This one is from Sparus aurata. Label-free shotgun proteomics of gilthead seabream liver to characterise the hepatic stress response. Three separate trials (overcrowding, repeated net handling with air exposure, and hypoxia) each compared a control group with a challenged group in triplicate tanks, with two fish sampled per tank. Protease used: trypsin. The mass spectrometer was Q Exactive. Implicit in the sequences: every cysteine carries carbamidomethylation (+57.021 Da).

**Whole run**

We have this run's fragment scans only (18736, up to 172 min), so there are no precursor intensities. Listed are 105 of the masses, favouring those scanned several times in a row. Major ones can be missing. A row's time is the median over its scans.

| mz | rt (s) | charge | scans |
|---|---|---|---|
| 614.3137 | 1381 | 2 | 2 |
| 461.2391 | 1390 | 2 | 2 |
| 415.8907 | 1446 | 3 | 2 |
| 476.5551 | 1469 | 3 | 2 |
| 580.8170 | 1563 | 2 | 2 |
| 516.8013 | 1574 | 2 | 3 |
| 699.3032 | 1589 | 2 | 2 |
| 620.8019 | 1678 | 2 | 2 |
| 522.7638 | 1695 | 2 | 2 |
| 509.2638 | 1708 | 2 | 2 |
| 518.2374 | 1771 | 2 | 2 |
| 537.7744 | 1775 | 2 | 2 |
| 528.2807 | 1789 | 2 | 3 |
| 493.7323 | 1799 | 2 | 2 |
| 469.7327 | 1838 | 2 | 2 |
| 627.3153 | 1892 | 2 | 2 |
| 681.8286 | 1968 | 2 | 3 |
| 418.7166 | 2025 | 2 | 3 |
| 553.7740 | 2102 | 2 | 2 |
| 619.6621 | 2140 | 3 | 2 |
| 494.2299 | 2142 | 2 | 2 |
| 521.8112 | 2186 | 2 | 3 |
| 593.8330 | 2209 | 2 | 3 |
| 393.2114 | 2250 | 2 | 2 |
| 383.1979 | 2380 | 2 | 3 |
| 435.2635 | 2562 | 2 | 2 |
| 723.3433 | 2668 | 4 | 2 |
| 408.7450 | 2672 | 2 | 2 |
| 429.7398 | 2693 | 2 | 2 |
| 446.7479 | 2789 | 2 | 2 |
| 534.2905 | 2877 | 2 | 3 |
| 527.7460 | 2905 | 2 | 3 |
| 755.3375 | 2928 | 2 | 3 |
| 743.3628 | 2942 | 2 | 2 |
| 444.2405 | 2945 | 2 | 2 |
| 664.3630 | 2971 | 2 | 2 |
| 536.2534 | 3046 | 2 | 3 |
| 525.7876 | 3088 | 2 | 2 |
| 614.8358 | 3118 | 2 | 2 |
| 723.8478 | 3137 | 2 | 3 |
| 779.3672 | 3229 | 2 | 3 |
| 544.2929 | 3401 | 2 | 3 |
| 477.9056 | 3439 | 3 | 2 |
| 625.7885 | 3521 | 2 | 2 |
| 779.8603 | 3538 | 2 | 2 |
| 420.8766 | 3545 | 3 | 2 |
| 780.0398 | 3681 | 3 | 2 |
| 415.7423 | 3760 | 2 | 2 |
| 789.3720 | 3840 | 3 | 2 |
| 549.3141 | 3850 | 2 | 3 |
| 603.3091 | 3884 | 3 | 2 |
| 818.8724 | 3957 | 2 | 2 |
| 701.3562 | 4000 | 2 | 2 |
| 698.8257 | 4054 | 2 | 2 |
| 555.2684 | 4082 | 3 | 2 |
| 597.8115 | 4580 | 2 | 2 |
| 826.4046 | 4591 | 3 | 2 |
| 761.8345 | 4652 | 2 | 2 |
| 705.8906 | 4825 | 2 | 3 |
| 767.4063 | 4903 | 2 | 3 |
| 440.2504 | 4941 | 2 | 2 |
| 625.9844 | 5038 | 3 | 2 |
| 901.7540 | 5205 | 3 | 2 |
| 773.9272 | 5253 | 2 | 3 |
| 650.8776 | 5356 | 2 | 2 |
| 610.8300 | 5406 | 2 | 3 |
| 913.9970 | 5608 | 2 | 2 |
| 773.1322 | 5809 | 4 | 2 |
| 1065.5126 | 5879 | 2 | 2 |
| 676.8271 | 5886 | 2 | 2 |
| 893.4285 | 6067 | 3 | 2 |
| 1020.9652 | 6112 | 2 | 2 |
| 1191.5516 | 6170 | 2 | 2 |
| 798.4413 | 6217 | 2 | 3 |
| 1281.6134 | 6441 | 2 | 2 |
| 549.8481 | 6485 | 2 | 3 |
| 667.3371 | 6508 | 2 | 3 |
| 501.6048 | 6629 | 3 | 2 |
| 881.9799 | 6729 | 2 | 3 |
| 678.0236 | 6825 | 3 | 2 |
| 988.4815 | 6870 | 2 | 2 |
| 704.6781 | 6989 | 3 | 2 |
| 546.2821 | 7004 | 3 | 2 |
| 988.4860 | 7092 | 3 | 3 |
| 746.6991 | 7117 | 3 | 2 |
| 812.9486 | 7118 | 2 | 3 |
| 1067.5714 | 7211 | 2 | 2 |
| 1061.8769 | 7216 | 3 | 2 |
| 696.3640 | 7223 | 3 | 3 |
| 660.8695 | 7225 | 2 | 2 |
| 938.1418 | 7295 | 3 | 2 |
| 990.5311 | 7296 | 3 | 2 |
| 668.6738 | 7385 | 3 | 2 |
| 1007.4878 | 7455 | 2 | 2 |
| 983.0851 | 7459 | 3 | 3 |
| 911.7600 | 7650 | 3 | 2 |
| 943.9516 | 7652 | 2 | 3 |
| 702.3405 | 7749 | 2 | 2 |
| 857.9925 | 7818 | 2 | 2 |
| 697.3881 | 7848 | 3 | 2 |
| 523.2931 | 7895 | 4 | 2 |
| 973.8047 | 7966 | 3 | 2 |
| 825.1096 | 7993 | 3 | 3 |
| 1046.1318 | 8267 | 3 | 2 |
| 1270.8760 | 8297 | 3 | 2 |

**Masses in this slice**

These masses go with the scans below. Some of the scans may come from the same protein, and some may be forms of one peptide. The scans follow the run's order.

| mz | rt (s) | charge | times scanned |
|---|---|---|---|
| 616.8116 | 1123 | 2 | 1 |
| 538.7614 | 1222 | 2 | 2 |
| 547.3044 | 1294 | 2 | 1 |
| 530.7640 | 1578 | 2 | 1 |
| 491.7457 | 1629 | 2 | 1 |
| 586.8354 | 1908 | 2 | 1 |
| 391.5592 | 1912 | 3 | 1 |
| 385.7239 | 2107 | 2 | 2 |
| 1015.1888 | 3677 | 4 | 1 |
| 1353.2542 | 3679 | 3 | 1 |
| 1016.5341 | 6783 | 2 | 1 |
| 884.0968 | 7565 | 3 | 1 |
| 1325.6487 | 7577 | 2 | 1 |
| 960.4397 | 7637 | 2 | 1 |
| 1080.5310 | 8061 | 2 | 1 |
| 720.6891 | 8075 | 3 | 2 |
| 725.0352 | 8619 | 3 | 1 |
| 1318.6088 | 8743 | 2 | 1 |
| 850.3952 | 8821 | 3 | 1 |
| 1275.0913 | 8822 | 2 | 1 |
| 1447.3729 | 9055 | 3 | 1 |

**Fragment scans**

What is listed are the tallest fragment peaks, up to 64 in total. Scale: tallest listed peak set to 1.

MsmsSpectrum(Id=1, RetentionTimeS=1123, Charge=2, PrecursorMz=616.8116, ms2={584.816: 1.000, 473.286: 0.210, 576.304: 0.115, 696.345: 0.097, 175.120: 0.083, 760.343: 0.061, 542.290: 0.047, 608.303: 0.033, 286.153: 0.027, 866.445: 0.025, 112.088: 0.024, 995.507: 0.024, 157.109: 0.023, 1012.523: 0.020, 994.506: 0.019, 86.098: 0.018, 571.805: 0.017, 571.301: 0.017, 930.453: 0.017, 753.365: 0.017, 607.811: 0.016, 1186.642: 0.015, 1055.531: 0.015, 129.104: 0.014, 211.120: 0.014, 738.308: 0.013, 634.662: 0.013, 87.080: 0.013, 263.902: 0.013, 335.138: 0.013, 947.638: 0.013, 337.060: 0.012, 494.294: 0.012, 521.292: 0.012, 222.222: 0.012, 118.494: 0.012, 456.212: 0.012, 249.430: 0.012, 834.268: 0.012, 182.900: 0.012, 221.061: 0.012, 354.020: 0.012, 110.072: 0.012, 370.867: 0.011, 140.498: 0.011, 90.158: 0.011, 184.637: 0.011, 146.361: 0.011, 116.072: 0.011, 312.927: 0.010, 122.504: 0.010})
First choice: RAAAM[Oxidation]QDGLQR
Probability correct: 90%
Close rivals: none in contention
Source protein: Formimidoyltransferase-cyclodeaminase (FTCD, A0A671YZ77)
Identified fragments:
86.098 Imm-L/I
112.088 Imm-R-NH3
157.109 y1-H2O+
175.120 y1+
211.120 b2-NH3+
286.153 y2-NH3+
473.286 y4+
584.816 p-CH4SO++
607.811 p-H2O++
608.303 p-NH3++
696.345 b7-CH4SO+
753.365 b8-CH4SO+
760.343 b7+
866.445 b9-CH4SO+
930.453 b9+
994.506 b10-CH4SO+
995.507 b10-CH4SO+ M+1
1012.523 y10-CH4SO+

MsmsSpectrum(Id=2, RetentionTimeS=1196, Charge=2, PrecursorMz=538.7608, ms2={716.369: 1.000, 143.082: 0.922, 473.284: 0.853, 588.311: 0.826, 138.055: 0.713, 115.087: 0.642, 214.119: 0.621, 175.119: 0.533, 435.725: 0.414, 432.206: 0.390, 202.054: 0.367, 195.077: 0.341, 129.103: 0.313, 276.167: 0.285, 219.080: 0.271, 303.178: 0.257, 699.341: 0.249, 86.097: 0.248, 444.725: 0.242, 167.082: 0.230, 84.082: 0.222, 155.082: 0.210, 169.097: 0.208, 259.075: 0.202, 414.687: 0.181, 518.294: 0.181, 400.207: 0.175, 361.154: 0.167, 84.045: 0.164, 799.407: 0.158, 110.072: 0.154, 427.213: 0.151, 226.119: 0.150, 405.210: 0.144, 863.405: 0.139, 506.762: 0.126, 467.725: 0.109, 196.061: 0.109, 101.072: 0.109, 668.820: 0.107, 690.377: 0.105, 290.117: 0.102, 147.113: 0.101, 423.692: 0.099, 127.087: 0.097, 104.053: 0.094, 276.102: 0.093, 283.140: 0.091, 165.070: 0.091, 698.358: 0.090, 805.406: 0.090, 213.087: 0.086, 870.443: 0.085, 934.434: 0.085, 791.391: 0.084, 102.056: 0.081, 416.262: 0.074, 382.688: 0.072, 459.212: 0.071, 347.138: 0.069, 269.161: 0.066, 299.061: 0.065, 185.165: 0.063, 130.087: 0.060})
First choice: AAAM[Oxidation]QDGLQR
Probability correct: 99%
Close rivals: none in contention
Source protein: Formimidoyltransferase-cyclodeaminase (FTCD, A0A671YZ77)
Identified fragments:
84.045 Imm-Q-NH3
86.097 Imm-L/I
101.072 Imm-Q
104.053 Imm-M
115.087 a2+
143.082 b2+
175.119 y1+
214.119 b3+
219.080 int. AM[Oxidation]
276.102 int. M[Oxidation]Q
290.117 int. AAM[Oxidation]
303.178 y2+
347.138 int. AM[Oxidation]Q
361.154 b4+
400.207 y7-CH4SO++
416.262 y3+
423.692 y7-NH3++
432.206 y7++
435.725 y8-CH4SO++
459.212 y8-NH3++
467.725 y8++
473.284 y4+
506.762 p-CH4SO++
588.311 y5+
698.358 y6-H2O+
699.341 y6-NH3+
716.369 y6+
799.407 y7-CH4SO+
863.405 y7+
870.443 y8-CH4SO+
934.434 y8+

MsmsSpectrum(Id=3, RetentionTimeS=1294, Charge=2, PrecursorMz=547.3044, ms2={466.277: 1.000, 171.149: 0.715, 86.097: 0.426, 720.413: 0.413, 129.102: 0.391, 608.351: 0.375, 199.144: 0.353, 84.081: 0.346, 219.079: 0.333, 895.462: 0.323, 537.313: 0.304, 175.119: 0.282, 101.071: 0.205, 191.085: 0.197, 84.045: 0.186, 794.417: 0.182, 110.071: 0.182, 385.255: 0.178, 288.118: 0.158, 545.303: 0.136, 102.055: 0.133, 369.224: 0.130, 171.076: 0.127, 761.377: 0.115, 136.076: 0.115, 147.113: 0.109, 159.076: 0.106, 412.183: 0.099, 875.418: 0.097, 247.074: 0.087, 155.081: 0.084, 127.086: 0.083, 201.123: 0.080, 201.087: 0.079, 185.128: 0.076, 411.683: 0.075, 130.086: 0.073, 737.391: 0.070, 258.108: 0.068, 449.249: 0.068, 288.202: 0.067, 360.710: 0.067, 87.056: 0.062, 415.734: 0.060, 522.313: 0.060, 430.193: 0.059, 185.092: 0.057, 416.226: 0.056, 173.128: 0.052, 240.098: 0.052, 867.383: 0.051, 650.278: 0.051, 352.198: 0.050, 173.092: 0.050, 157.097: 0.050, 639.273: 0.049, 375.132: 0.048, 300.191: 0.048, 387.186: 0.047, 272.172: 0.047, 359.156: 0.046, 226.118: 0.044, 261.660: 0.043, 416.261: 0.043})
First choice: VVTGEAAPPPR
Probability correct: 99%
Close rivals: none in contention
Source protein: Mannosyl-oligosaccharide glucosidase (MOGS, A0A671X0W4)
Identified fragments:
84.045 Imm-E-H2O
102.055 Imm-E
159.076 int. TG
171.149 a2+
173.092 int. EA-CO
173.128 int. VT-CO
175.119 y1+
199.144 b2+
201.087 int. EA
201.123 int. VT
240.098 int. GEA-H2O
258.108 int. GEA
272.172 y2+
288.118 int. TGE
300.191 b3+
352.198 y3-NH3+
359.156 int. TGEA
369.224 y3+
387.186 int. VTGE
449.249 y4-NH3+
466.277 y4+
537.313 y5+
608.351 y6+
737.391 y7+
794.417 y8+
895.462 y9+

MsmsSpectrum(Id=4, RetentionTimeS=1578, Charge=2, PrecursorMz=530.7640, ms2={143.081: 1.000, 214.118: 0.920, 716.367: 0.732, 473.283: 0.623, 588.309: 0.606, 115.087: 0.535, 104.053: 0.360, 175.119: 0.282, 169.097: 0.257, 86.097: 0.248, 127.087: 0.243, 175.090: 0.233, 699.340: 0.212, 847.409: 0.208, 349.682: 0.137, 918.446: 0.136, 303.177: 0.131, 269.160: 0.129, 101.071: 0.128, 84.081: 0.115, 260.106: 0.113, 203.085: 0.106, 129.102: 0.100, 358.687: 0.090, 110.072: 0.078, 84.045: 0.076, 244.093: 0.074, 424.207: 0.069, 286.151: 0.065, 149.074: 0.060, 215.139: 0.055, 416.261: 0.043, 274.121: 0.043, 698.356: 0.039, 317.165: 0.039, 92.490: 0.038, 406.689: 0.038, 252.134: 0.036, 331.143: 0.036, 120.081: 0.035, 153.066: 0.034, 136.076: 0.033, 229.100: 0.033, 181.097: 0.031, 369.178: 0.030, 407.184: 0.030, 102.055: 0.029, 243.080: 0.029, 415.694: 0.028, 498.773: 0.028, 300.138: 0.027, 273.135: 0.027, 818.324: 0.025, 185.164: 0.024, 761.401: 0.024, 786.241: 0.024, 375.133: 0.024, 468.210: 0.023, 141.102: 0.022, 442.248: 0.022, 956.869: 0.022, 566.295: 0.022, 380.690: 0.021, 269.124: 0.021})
Against scan 2, this peptide measures about 15.99 Da lighter. Recurring here: that scan's b2+, b3+, y1+, y2+, y3+, y4+, y5+ and y6+. Moved by the same mass, divided by the ion's charge: that scan's y7+ to 847.409, y7++ to 424.207, y8+ to 918.446.
First choice: AAAMQDGLQR
Probability correct: 99%
Close rivals: none in contention
Source protein: Formimidoyltransferase-cyclodeaminase (FTCD, A0A671YZ77)
Identified fragments:
84.045 Imm-Q-NH3
86.097 Imm-L/I
101.071 Imm-Q
104.053 Imm-M
115.087 a2+
143.081 b2+
175.090 int. AM-CO
175.119 y1+
203.085 int. AM
214.118 b3+
244.093 int. QD
260.106 int. MQ
274.121 int. AAM
286.151 y2-NH3+
303.177 y2+
331.143 int. AMQ
349.682 y6-H2O++
358.687 y6++
375.133 int. MQD
415.694 y7-NH3++
416.261 y3+
424.207 y7++
473.283 y4+
588.309 y5+
698.356 y6-H2O+
699.340 y6-NH3+
716.367 y6+
847.409 y7+
918.446 y8+

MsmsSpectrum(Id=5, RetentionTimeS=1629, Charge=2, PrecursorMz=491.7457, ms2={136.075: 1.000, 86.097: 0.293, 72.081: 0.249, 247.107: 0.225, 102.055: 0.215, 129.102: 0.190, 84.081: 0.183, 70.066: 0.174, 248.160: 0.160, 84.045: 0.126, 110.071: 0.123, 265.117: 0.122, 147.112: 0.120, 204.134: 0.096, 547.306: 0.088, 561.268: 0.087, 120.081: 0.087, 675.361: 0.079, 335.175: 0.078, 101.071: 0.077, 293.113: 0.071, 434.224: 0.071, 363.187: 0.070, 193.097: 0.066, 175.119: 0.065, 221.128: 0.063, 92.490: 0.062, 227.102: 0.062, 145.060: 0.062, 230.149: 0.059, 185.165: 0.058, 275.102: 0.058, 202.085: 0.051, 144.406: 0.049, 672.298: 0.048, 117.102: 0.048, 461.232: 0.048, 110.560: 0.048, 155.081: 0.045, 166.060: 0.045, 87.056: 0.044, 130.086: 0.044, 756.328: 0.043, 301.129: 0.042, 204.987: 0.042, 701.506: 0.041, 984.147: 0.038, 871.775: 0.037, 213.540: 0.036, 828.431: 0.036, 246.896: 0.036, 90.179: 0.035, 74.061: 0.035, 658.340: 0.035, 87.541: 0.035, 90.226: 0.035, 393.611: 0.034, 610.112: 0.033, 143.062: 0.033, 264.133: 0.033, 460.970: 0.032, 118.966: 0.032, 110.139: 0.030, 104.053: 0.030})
First choice: SGYQLADTK
Probability correct: 99%
Close rivals: none in contention
Source protein: Endoplasmin (HSP90B1, A0A671XH81)
Identified fragments:
74.061 Imm-T
84.045 Imm-Q-NH3
84.081 Imm-K-NH3
86.097 Imm-L/I
101.071 Imm-Q
129.102 y1-H2O+
130.086 y1-NH3+
136.075 Imm-Y
145.060 b2+
147.112 y1+
230.149 y2-H2O+
248.160 y2+
363.187 y3+
434.224 y4+
547.306 y5+
658.340 y6-NH3+
675.361 y6+

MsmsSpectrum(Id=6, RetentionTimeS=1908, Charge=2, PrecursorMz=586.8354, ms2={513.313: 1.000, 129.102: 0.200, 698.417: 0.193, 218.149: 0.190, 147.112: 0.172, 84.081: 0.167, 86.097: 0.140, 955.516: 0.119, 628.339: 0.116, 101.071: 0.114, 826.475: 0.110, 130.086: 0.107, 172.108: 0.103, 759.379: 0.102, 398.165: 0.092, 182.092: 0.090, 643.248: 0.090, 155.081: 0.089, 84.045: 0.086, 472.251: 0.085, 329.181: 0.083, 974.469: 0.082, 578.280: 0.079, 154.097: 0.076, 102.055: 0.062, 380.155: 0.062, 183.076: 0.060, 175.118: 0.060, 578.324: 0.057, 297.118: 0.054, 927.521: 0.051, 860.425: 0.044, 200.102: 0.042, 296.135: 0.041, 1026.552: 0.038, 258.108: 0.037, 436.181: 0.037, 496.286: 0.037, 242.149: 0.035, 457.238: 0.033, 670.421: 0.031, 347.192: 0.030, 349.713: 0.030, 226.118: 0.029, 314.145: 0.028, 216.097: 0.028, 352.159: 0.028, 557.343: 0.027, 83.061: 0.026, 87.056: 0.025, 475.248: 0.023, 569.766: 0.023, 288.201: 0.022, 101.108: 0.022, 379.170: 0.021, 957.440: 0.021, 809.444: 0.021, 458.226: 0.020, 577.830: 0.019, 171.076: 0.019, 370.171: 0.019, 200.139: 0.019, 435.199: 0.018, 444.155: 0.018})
First choice: RVSELLQEAK
Probability correct: 99%
Close rivals: none in contention
Source protein: Formimidoyltransferase-cyclodeaminase (FTCD, A0A671YZ77)
Identified fragments:
84.045 Imm-E-H2O
84.081 Imm-K-NH3
86.097 Imm-L/I
101.071 Imm-Q
101.108 Imm-K
102.055 Imm-E
129.102 y1-H2O+
130.086 y1-NH3+
147.112 y1+
200.139 y2-H2O+
218.149 y2+
329.181 y3-H2O+
347.192 y3+
349.713 b6++
457.238 y4-H2O+
458.226 y4-NH3+
472.251 b4+
475.248 y4+
577.830 p-H2O++
578.324 p-NH3++
670.421 a6+
698.417 b6+
809.444 b7-NH3+
826.475 b7+
927.521 a8+
955.516 b8+
1026.552 b9+

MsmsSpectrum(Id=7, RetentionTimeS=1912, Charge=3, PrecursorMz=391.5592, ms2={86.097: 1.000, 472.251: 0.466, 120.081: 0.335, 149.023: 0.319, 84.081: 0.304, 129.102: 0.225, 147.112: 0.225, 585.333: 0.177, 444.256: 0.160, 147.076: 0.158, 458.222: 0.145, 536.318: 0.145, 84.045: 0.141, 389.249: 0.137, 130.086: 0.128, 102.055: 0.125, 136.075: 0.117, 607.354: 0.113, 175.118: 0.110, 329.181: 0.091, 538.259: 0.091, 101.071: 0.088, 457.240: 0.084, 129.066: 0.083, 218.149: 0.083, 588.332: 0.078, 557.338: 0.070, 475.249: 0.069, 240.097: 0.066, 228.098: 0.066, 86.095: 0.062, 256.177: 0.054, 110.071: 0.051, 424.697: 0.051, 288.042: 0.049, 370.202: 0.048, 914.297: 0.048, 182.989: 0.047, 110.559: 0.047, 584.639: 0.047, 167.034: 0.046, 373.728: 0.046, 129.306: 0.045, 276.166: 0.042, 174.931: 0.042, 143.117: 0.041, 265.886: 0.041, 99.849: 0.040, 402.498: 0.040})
The same neutral mass as scan 6, in a different charge state and at about the same time. The peaks in common include scan 6's b4+, y1+, y2+ and y4+.
First choice: RVSELLQEAK
Probability correct: 99%
Close rivals: none in contention
Source protein: Formimidoyltransferase-cyclodeaminase (FTCD, A0A671YZ77)
Identified fragments:
84.045 Imm-E-H2O
84.081 Imm-K-NH3
86.097 Imm-L/I
101.071 Imm-Q
102.055 Imm-E
120.081 b2-NH3++
129.102 y1-H2O+
130.086 y1-NH3+
147.112 y1+
218.149 y2+
256.177 b2+
329.181 y3-H2O+
444.256 a4+
457.240 y4-H2O+
458.222 y4-NH3+
472.251 b4+
475.249 y4+
557.338 a5+
585.333 b5+
588.332 y5+

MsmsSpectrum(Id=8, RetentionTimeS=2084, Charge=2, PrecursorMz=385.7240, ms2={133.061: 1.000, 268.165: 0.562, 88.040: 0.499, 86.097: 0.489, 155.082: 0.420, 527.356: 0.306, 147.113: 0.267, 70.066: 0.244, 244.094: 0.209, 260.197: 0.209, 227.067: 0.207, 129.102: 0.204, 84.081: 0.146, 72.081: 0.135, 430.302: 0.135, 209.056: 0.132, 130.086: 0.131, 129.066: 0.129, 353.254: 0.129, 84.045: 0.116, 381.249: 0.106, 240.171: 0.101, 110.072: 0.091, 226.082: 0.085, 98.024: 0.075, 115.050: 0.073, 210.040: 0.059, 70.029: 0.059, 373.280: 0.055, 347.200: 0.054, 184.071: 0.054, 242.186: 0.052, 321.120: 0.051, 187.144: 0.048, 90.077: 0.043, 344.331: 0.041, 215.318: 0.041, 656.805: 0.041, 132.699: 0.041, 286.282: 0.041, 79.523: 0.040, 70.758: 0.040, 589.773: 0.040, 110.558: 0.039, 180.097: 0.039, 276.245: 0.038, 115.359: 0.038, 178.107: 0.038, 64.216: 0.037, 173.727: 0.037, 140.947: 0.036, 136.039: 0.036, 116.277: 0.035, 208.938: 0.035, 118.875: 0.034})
First choice: DQPGLLK
Probability correct: 85%
Close rivals: none in contention
Source protein: Formimidoyltransferase-cyclodeaminase (FTCD, A0A671YZ77)
Identified fragments:
70.066 Imm-P
84.045 Imm-Q-NH3
84.081 Imm-K-NH3
86.097 Imm-L/I
88.040 a1+
129.102 y1-H2O+
130.086 y1-NH3+
147.113 y1+
226.082 b2-H2O+
227.067 b2-NH3+
242.186 y2-H2O+
244.094 b2+
260.197 y2+
268.165 int. PGL
373.280 y3+
381.249 int. PGLL
430.302 y4+
527.356 y5+

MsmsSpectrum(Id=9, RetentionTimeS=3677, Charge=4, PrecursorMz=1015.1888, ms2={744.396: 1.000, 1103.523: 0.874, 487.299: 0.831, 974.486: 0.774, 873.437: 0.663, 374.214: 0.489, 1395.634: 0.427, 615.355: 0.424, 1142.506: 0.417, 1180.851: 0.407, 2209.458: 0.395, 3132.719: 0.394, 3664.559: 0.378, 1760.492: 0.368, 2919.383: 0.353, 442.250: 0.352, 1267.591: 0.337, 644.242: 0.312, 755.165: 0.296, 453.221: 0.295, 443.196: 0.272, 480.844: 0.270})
First choice: SDPAAEQEASRPNTSYQDQSGEQGEEYETEEQLQAR
Probability correct: 90%
Close rivals: none in contention
Source protein: Ubiquinone biosynthesis protein (COQ9, A0A2D1CM49)
Identified fragments:
374.214 y3+
487.299 y4+
615.355 y5+
744.396 y6+
873.437 y7+
974.486 y8+
1103.523 y9+
1142.506 b11+
1395.634 y11+

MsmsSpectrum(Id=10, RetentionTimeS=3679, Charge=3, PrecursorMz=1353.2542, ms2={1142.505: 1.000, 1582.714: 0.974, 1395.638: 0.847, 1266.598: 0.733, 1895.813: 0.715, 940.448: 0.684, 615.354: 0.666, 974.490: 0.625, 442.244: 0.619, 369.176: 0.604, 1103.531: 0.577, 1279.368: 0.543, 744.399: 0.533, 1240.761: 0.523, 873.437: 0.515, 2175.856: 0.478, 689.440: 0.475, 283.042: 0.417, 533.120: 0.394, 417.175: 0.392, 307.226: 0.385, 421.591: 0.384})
Same neutral mass as scan 9, in a different charge state and at about the same time. Shared peaks include that scan's b11+, y5+, y6+, y7+, y8+, y9+ and y11+.
First choice: SDPAAEQEASRPNTSYQDQSGEQGEEYETEEQLQAR
Probability correct: 90%
Close rivals: none in contention
Source protein: Ubiquinone biosynthesis protein (COQ9, A0A2D1CM49)
Identified fragments:
369.176 int. PAAE
615.354 y5+
744.399 y6+
873.437 y7+
974.490 y8+
1103.531 y9+
1142.505 b11+
1266.598 y10+
1395.638 y11+
1895.813 y16+

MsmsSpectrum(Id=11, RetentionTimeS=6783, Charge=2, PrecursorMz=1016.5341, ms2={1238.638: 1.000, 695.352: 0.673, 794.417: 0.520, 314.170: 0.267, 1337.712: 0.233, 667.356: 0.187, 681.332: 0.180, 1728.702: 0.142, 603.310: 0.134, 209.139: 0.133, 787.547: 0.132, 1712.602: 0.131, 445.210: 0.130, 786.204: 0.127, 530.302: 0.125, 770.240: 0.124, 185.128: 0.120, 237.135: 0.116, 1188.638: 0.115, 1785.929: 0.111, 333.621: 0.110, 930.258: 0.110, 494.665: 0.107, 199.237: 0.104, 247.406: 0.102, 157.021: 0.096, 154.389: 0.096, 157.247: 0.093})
First choice: LAEMLHVPVYLYGEAAQK
Probability correct: 90%
Close rivals: none in contention
Source protein: Formimidoyltransferase-cyclodeaminase (FTCD, A0A671YZ77)
Identified fragments:
185.128 b2+
209.139 int. HV-CO
237.135 int. HV
314.170 b3+
445.210 b4+
603.310 y6+
667.356 a6+
695.352 b6+
794.417 b7+
1238.638 y11+
1337.712 y12+

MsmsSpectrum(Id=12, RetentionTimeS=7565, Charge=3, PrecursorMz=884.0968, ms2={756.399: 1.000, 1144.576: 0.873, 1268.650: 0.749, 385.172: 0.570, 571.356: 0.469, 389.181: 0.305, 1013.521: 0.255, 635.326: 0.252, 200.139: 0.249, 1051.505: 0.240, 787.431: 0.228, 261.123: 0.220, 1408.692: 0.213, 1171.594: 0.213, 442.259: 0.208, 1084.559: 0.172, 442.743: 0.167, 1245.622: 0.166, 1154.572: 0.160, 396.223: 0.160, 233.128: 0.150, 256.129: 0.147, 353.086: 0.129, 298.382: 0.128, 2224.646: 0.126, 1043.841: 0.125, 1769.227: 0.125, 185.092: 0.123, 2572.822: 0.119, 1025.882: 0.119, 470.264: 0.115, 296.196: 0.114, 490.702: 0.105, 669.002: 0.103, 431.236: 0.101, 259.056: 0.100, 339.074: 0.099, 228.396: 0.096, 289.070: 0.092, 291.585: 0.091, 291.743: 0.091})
First choice: NLLENSGWVTQYTPYQPEVAQGR
Probability correct: 90%
Close rivals: none in contention
Source protein: Glycine cleavage system P protein (GLDC, A0A671UM37)
Identified fragments:
200.139 a2+
233.128 int. PY-CO
261.123 int. PY
389.181 int. PYQ
431.236 y4+
470.264 b4+
756.399 y7+
1013.521 b9+
1144.576 y10+
1245.622 y11+
1268.650 y22++
1408.692 y12+

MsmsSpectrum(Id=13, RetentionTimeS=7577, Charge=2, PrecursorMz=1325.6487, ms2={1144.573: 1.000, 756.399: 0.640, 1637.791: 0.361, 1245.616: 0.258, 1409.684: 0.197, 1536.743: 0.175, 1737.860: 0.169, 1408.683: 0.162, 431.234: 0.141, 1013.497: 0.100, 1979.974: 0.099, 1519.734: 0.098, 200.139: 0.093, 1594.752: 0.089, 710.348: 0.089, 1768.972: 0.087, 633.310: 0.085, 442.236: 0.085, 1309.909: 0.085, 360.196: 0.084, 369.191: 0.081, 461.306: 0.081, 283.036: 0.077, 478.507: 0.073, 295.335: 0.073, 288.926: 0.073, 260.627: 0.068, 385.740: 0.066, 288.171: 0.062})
Same neutral mass as scan 12, in a different charge state and at about the same time. The peaks in common include scan 12's y4+, y7+, y10+, y11+ and y12+.
First choice: NLLENSGWVTQYTPYQPEVAQGR
Probability correct: 90%
Close rivals: none in contention
Source protein: Glycine cleavage system P protein (GLDC, A0A671UM37)
Identified fragments:
200.139 a2+
360.196 y3+
431.234 y4+
710.348 b7-H2O+
756.399 y7+
1013.497 b9+
1144.573 y10+
1245.616 y11+
1408.683 y12+
1409.684 y12+ M+1
1536.743 y13+
1637.791 y14+
1979.974 y17+

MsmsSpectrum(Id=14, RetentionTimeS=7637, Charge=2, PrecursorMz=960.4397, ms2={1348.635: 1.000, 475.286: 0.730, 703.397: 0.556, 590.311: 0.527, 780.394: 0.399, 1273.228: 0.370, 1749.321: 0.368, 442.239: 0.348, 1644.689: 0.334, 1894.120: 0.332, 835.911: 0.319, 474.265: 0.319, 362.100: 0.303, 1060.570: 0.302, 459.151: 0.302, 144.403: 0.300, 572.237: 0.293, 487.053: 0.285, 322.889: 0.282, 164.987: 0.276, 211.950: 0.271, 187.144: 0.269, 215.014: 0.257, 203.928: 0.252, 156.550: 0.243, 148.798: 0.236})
First choice: MDDPLCENEILDSLQK
Probability correct: 90%
Close rivals: none in contention
Source protein: Glycine cleavage system P protein (GLDC, A0A671UM37)
Identified fragments:
362.100 b3+
459.151 b4+
475.286 y4+
572.237 b5+
590.311 y5+
703.397 y6+
1348.635 y11+

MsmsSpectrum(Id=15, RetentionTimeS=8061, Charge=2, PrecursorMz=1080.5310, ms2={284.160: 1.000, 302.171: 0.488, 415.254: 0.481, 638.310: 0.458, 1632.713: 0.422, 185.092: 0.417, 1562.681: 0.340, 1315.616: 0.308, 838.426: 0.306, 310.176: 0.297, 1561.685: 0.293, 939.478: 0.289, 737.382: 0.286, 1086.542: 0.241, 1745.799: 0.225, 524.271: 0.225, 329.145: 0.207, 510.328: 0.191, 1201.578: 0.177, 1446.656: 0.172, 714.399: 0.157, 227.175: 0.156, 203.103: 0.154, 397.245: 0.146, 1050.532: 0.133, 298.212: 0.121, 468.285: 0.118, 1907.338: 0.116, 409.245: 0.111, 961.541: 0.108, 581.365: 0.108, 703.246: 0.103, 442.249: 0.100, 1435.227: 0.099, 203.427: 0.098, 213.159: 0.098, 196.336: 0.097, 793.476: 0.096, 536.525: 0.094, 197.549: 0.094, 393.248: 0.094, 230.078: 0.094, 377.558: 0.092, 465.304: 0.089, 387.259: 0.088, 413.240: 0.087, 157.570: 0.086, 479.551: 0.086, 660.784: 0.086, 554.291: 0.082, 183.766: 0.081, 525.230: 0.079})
First choice: TTVLLADMNDFTTVNDVYK
Probability correct: 99%
Close rivals: none in contention
Source protein: 2-iminobutanoate/2-iminopropanoate deaminase (RIDA, A0A671VBT4)
Identified fragments:
185.092 b2-H2O+
203.103 b2+
213.159 int. VL
227.175 int. LL
230.078 int. ND
284.160 b3-H2O+
298.212 int. LLA
302.171 b3+
310.176 y2+
329.145 int. VND
387.259 a4+
397.245 b4-H2O+
409.245 y3+
413.240 int. LLAD
415.254 b4+
510.328 b5-H2O+
524.271 y4+
581.365 b6-H2O+
638.310 y5+
714.399 b7+
737.382 y6+
838.426 y7+
939.478 y8+
1086.542 y9+
1201.578 y10+
1315.616 y11+
1446.656 y12+
1561.685 y13+
1562.681 y13+ M+1
1632.713 y14+
1745.799 y15+

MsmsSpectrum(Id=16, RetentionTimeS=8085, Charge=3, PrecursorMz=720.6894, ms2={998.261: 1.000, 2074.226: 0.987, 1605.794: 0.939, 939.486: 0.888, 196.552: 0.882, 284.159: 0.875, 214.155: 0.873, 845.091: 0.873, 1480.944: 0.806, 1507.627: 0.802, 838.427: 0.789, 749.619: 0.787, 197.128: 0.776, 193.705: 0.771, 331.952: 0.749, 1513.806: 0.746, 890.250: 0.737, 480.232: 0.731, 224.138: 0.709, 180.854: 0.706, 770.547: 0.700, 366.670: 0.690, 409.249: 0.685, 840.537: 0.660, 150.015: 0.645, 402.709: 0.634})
The same neutral mass as scan 15, at another charge and at about the same time. Shared peaks include scan 15's y3+, y7+ and y8+.
First choice: TTVLLADMNDFTTVNDVYK
Probability correct: 60%
Close rivals: none in contention
Source protein: 2-iminobutanoate/2-iminopropanoate deaminase (RIDA, A0A671VBT4), if the peptide is right
Identified fragments:
284.159 b3-H2O+
409.249 y3+
838.427 y7+
939.486 y8+

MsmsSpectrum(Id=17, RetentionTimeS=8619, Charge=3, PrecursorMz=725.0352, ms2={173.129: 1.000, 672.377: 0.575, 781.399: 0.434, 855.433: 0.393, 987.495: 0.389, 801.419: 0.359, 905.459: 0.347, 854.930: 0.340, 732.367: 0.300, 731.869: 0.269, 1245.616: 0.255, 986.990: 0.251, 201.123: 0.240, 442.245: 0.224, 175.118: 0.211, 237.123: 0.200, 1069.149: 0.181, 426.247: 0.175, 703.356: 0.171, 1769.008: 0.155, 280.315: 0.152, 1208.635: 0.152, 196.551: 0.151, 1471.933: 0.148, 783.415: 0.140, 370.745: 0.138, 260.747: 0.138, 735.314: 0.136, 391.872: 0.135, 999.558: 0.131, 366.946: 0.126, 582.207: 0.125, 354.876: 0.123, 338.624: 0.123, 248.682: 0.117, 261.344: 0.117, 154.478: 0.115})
First choice: TVYTFVGSPEAVVEGALNAAR with a sodium ion in place of a proton (+21.982 Da); the site is not settled
Probability correct: 90%
Close rivals: none in contention
Source protein: Formimidoyltransferase-cyclodeaminase (FTCD, A0A671YZ77)
Identified fragments:
173.129 a2+
175.118 y1+
201.123 b2+
672.377 y7+
703.356 y14++
731.869 y15++
732.367 y15++ M+1
781.399 y16++
783.415 y8-H2O+
801.419 y8+
854.930 y17++
855.433 b8+
905.459 y18++
986.990 y19++
987.495 y19++ M+1
999.558 y10+

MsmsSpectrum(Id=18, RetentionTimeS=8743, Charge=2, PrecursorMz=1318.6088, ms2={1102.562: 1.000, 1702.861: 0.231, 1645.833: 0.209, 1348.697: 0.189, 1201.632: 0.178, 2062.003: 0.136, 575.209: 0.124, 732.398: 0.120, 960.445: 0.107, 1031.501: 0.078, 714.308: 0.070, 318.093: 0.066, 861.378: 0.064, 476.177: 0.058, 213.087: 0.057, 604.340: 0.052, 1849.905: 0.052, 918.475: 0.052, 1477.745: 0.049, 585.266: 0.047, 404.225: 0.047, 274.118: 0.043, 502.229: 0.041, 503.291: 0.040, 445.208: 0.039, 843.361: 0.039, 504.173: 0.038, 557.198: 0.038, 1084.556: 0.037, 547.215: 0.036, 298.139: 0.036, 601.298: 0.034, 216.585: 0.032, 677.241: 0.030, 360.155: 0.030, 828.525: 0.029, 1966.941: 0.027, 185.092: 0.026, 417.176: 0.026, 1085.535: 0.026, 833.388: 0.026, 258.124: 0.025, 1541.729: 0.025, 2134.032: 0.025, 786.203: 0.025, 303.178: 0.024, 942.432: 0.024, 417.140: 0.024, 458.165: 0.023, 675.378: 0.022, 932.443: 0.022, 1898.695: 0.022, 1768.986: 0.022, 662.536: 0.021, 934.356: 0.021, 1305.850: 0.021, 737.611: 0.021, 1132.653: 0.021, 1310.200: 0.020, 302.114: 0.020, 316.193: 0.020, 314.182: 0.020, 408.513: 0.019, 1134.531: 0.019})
First choice: SDDWAPDFGPAEFVPSWGATVTGAR
Probability correct: 99%
Close rivals: none in contention
Source protein: Formimidoyltransferase-cyclodeaminase (FTCD, A0A671YZ77)
Identified fragments:
185.092 int. PS
213.087 int. PD
258.124 int. WA
274.118 int. SW
298.139 int. PAE
302.114 int. DW
303.178 y3+
318.093 b3+
360.155 int. PDF
404.225 y4+
417.140 int. DDW
417.176 int. PDFG
445.208 int. PAEF
476.177 a4+
503.291 y5+
504.173 b4+
547.215 a5+
557.198 b5-H2O+
575.209 b5+
585.266 int. PDFGPA
604.340 y6+
675.378 y7+
732.398 y8+
918.475 y9+
934.356 b8+
1031.501 y20++
1084.556 y11-H2O+
1085.535 y11-NH3+
1102.562 y11+
1201.632 y12+
1348.697 y13+
1477.745 y14+
1645.833 y16+
1702.861 y17+
1849.905 y18+
2062.003 y20+

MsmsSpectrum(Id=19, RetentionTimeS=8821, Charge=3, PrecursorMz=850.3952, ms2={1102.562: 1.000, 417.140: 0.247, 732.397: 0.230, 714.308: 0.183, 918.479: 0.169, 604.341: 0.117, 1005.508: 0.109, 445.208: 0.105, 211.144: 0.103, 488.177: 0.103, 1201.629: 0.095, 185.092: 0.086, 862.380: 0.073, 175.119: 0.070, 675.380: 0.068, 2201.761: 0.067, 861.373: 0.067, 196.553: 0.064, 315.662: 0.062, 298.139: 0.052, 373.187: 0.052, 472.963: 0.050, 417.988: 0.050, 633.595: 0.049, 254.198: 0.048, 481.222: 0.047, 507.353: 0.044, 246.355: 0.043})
Against scan 18, this peptide measures about 87.04 Da lighter. The peaks in common include that scan's y6+, y7+, y8+, y9+, y11+ and y12+. Shifted by that mass: scan 18's b4+ to 417.140 (b3+ here), b5+ to 488.177 (b4+ here).
First choice: DDWAPDFGPAEFVPSWGATVTGAR
Probability correct: 90%
Close rivals: none in contention
Source protein: Formimidoyltransferase-cyclodeaminase (FTCD, A0A671YZ77)
Identified fragments:
175.119 y1+
185.092 int. PS
298.139 int. PAE
373.187 int. FGPA
417.140 b3+
445.208 int. PAEF
488.177 b4+
604.341 y6+
675.380 y7+
732.397 y8+
918.479 y9+
1005.508 y10+
1102.562 y11+
1201.629 y12+

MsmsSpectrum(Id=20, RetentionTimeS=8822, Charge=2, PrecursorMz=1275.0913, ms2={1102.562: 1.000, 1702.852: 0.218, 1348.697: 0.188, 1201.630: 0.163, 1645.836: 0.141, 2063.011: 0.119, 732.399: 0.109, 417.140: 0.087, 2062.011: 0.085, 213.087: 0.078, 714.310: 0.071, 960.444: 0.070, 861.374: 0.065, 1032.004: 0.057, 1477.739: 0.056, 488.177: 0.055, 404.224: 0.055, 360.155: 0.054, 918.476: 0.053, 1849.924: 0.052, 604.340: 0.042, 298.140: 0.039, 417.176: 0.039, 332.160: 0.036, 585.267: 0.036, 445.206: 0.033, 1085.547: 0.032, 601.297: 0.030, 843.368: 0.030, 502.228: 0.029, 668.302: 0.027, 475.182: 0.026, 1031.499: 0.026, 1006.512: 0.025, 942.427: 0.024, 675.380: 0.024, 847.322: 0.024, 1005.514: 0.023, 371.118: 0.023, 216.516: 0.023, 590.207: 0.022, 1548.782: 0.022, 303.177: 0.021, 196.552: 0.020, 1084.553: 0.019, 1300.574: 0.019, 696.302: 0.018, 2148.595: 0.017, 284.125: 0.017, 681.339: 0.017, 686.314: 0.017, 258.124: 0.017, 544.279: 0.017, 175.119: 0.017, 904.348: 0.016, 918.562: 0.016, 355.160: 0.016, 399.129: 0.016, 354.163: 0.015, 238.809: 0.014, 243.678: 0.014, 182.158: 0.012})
Same neutral mass as scan 19, at another charge and at about the same time. Shared peaks include that scan's y1+, y6+, y7+, y8+, y9+, y10+, y11+ and y12+.
First choice: DDWAPDFGPAEFVPSWGATVTGAR
Probability correct: 99%
Close rivals: none in contention
Source protein: Formimidoyltransferase-cyclodeaminase (FTCD, A0A671YZ77)
Identified fragments:
175.119 y1+
213.087 int. PD
258.124 int. WA
284.125 int. APD
298.140 int. PAE
303.177 y3+
355.160 int. GPAE
360.155 int. PDF
399.129 b3-H2O+
404.224 y4+
417.140 b3+
417.176 int. PDFG
445.206 int. PAEF
488.177 b4+
544.279 int. PAEFV
585.267 int. PDFGPA
604.340 y6+
675.380 y7+
732.399 y8+
847.322 b7+
904.348 b8+
918.476 y9+
1005.514 y10+
1006.512 y10+ M+1
1031.499 y20++
1032.004 y20++ M+1
1084.553 y11-H2O+
1085.547 y11-NH3+
1102.562 y11+
1201.630 y12+
1348.697 y13+
1477.739 y14+
1548.782 y15+
1645.836 y16+
1702.852 y17+
1849.924 y18+
2062.011 y20+
2063.011 y20+ M+1

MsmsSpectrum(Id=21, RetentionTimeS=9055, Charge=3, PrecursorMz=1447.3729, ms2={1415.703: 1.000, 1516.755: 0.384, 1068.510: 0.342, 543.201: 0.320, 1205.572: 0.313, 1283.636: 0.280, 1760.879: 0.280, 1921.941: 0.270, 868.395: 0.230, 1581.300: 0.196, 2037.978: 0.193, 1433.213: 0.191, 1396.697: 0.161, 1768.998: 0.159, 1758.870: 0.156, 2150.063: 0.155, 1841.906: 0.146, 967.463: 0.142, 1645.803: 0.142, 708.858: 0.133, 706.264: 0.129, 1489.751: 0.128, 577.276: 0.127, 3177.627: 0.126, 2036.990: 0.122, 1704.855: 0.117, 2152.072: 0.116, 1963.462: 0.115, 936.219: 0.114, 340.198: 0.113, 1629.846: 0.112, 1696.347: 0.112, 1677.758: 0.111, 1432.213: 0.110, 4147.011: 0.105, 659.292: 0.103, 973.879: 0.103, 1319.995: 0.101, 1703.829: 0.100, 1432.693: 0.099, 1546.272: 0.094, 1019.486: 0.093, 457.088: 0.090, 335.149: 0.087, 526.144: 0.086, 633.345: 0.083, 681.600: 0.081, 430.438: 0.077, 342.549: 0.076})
First choice: VQGMGWYLDEANLAQVSTNILDYELTPLHTVYQEICR
Probability correct: 99%
Close rivals: none in contention
Source protein: Formimidoyltransferase-cyclodeaminase (FTCD, A0A671YZ77)
Identified fragments:
335.149 y2+
577.276 y4+
659.292 b6+
868.395 y6+
967.463 y7+
1068.510 y8+
1205.572 y9+
1396.697 y23++
1415.703 y11+
1432.213 y24++
1516.755 y12+
1581.300 y27++
1629.846 y13+
1645.803 y28++
1758.870 y14+
1921.941 y15+
2036.990 y16+
2037.978 y16+ M+1
2150.063 y17+

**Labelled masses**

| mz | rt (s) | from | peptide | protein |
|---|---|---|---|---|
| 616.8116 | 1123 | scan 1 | RAAAM[Oxidation]QDGLQR | FTCD |
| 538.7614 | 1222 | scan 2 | AAAM[Oxidation]QDGLQR | FTCD |
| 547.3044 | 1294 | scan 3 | VVTGEAAPPPR | MOGS |
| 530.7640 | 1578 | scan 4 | AAAMQDGLQR | FTCD |
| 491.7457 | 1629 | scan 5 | SGYQLADTK | HSP90B1 |
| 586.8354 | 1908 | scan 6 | RVSELLQEAK | FTCD |
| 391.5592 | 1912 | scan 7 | RVSELLQEAK | FTCD |
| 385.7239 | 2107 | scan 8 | DQPGLLK | FTCD |
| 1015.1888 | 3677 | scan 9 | SDPAAEQEASRPNTSYQDQSGEQGEEYETEEQLQAR | COQ9 |
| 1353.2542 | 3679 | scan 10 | SDPAAEQEASRPNTSYQDQSGEQGEEYETEEQLQAR | COQ9 |
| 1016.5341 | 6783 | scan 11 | LAEMLHVPVYLYGEAAQK | FTCD |
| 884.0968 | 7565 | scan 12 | NLLENSGWVTQYTPYQPEVAQGR | GLDC |
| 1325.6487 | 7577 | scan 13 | NLLENSGWVTQYTPYQPEVAQGR | GLDC |
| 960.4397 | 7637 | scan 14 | MDDPLCENEILDSLQK | GLDC |
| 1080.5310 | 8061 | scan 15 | TTVLLADMNDFTTVNDVYK | RIDA |
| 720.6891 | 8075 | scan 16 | TTVLLADMNDFTTVNDVYK (uncertain) | RIDA, if the peptide is right |
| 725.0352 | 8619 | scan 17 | TVYTFVGSPEAVVEGALNAAR with a sodium ion in place of a proton (+21.982 Da); the site is not settled | FTCD |
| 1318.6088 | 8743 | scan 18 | SDDWAPDFGPAEFVPSWGATVTGAR | FTCD |
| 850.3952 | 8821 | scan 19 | DDWAPDFGPAEFVPSWGATVTGAR | FTCD |
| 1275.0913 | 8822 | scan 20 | DDWAPDFGPAEFVPSWGATVTGAR | FTCD |
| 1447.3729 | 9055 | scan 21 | VQGMGWYLDEANLAQVSTNILDYELTPLHTVYQEICR | FTCD |

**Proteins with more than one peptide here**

- Scans 1, 2, 4, 6, 7, 8, 11, 17, 18, 19, 20 and 21: 9 peptides of Formimidoyltransferase-cyclodeaminase (FTCD, A0A671YZ77). These scans cover residues 47-67, 115-132, 155-179, 211-217, 219-255, 435-445 and 516-525 of its 539 residues.
- Scans 12, 13 and 14: 2 peptides of Glycine cleavage system P protein (GLDC, A0A671UM37). These scans cover residues 106-121 and 149-171 of its 1018 residues.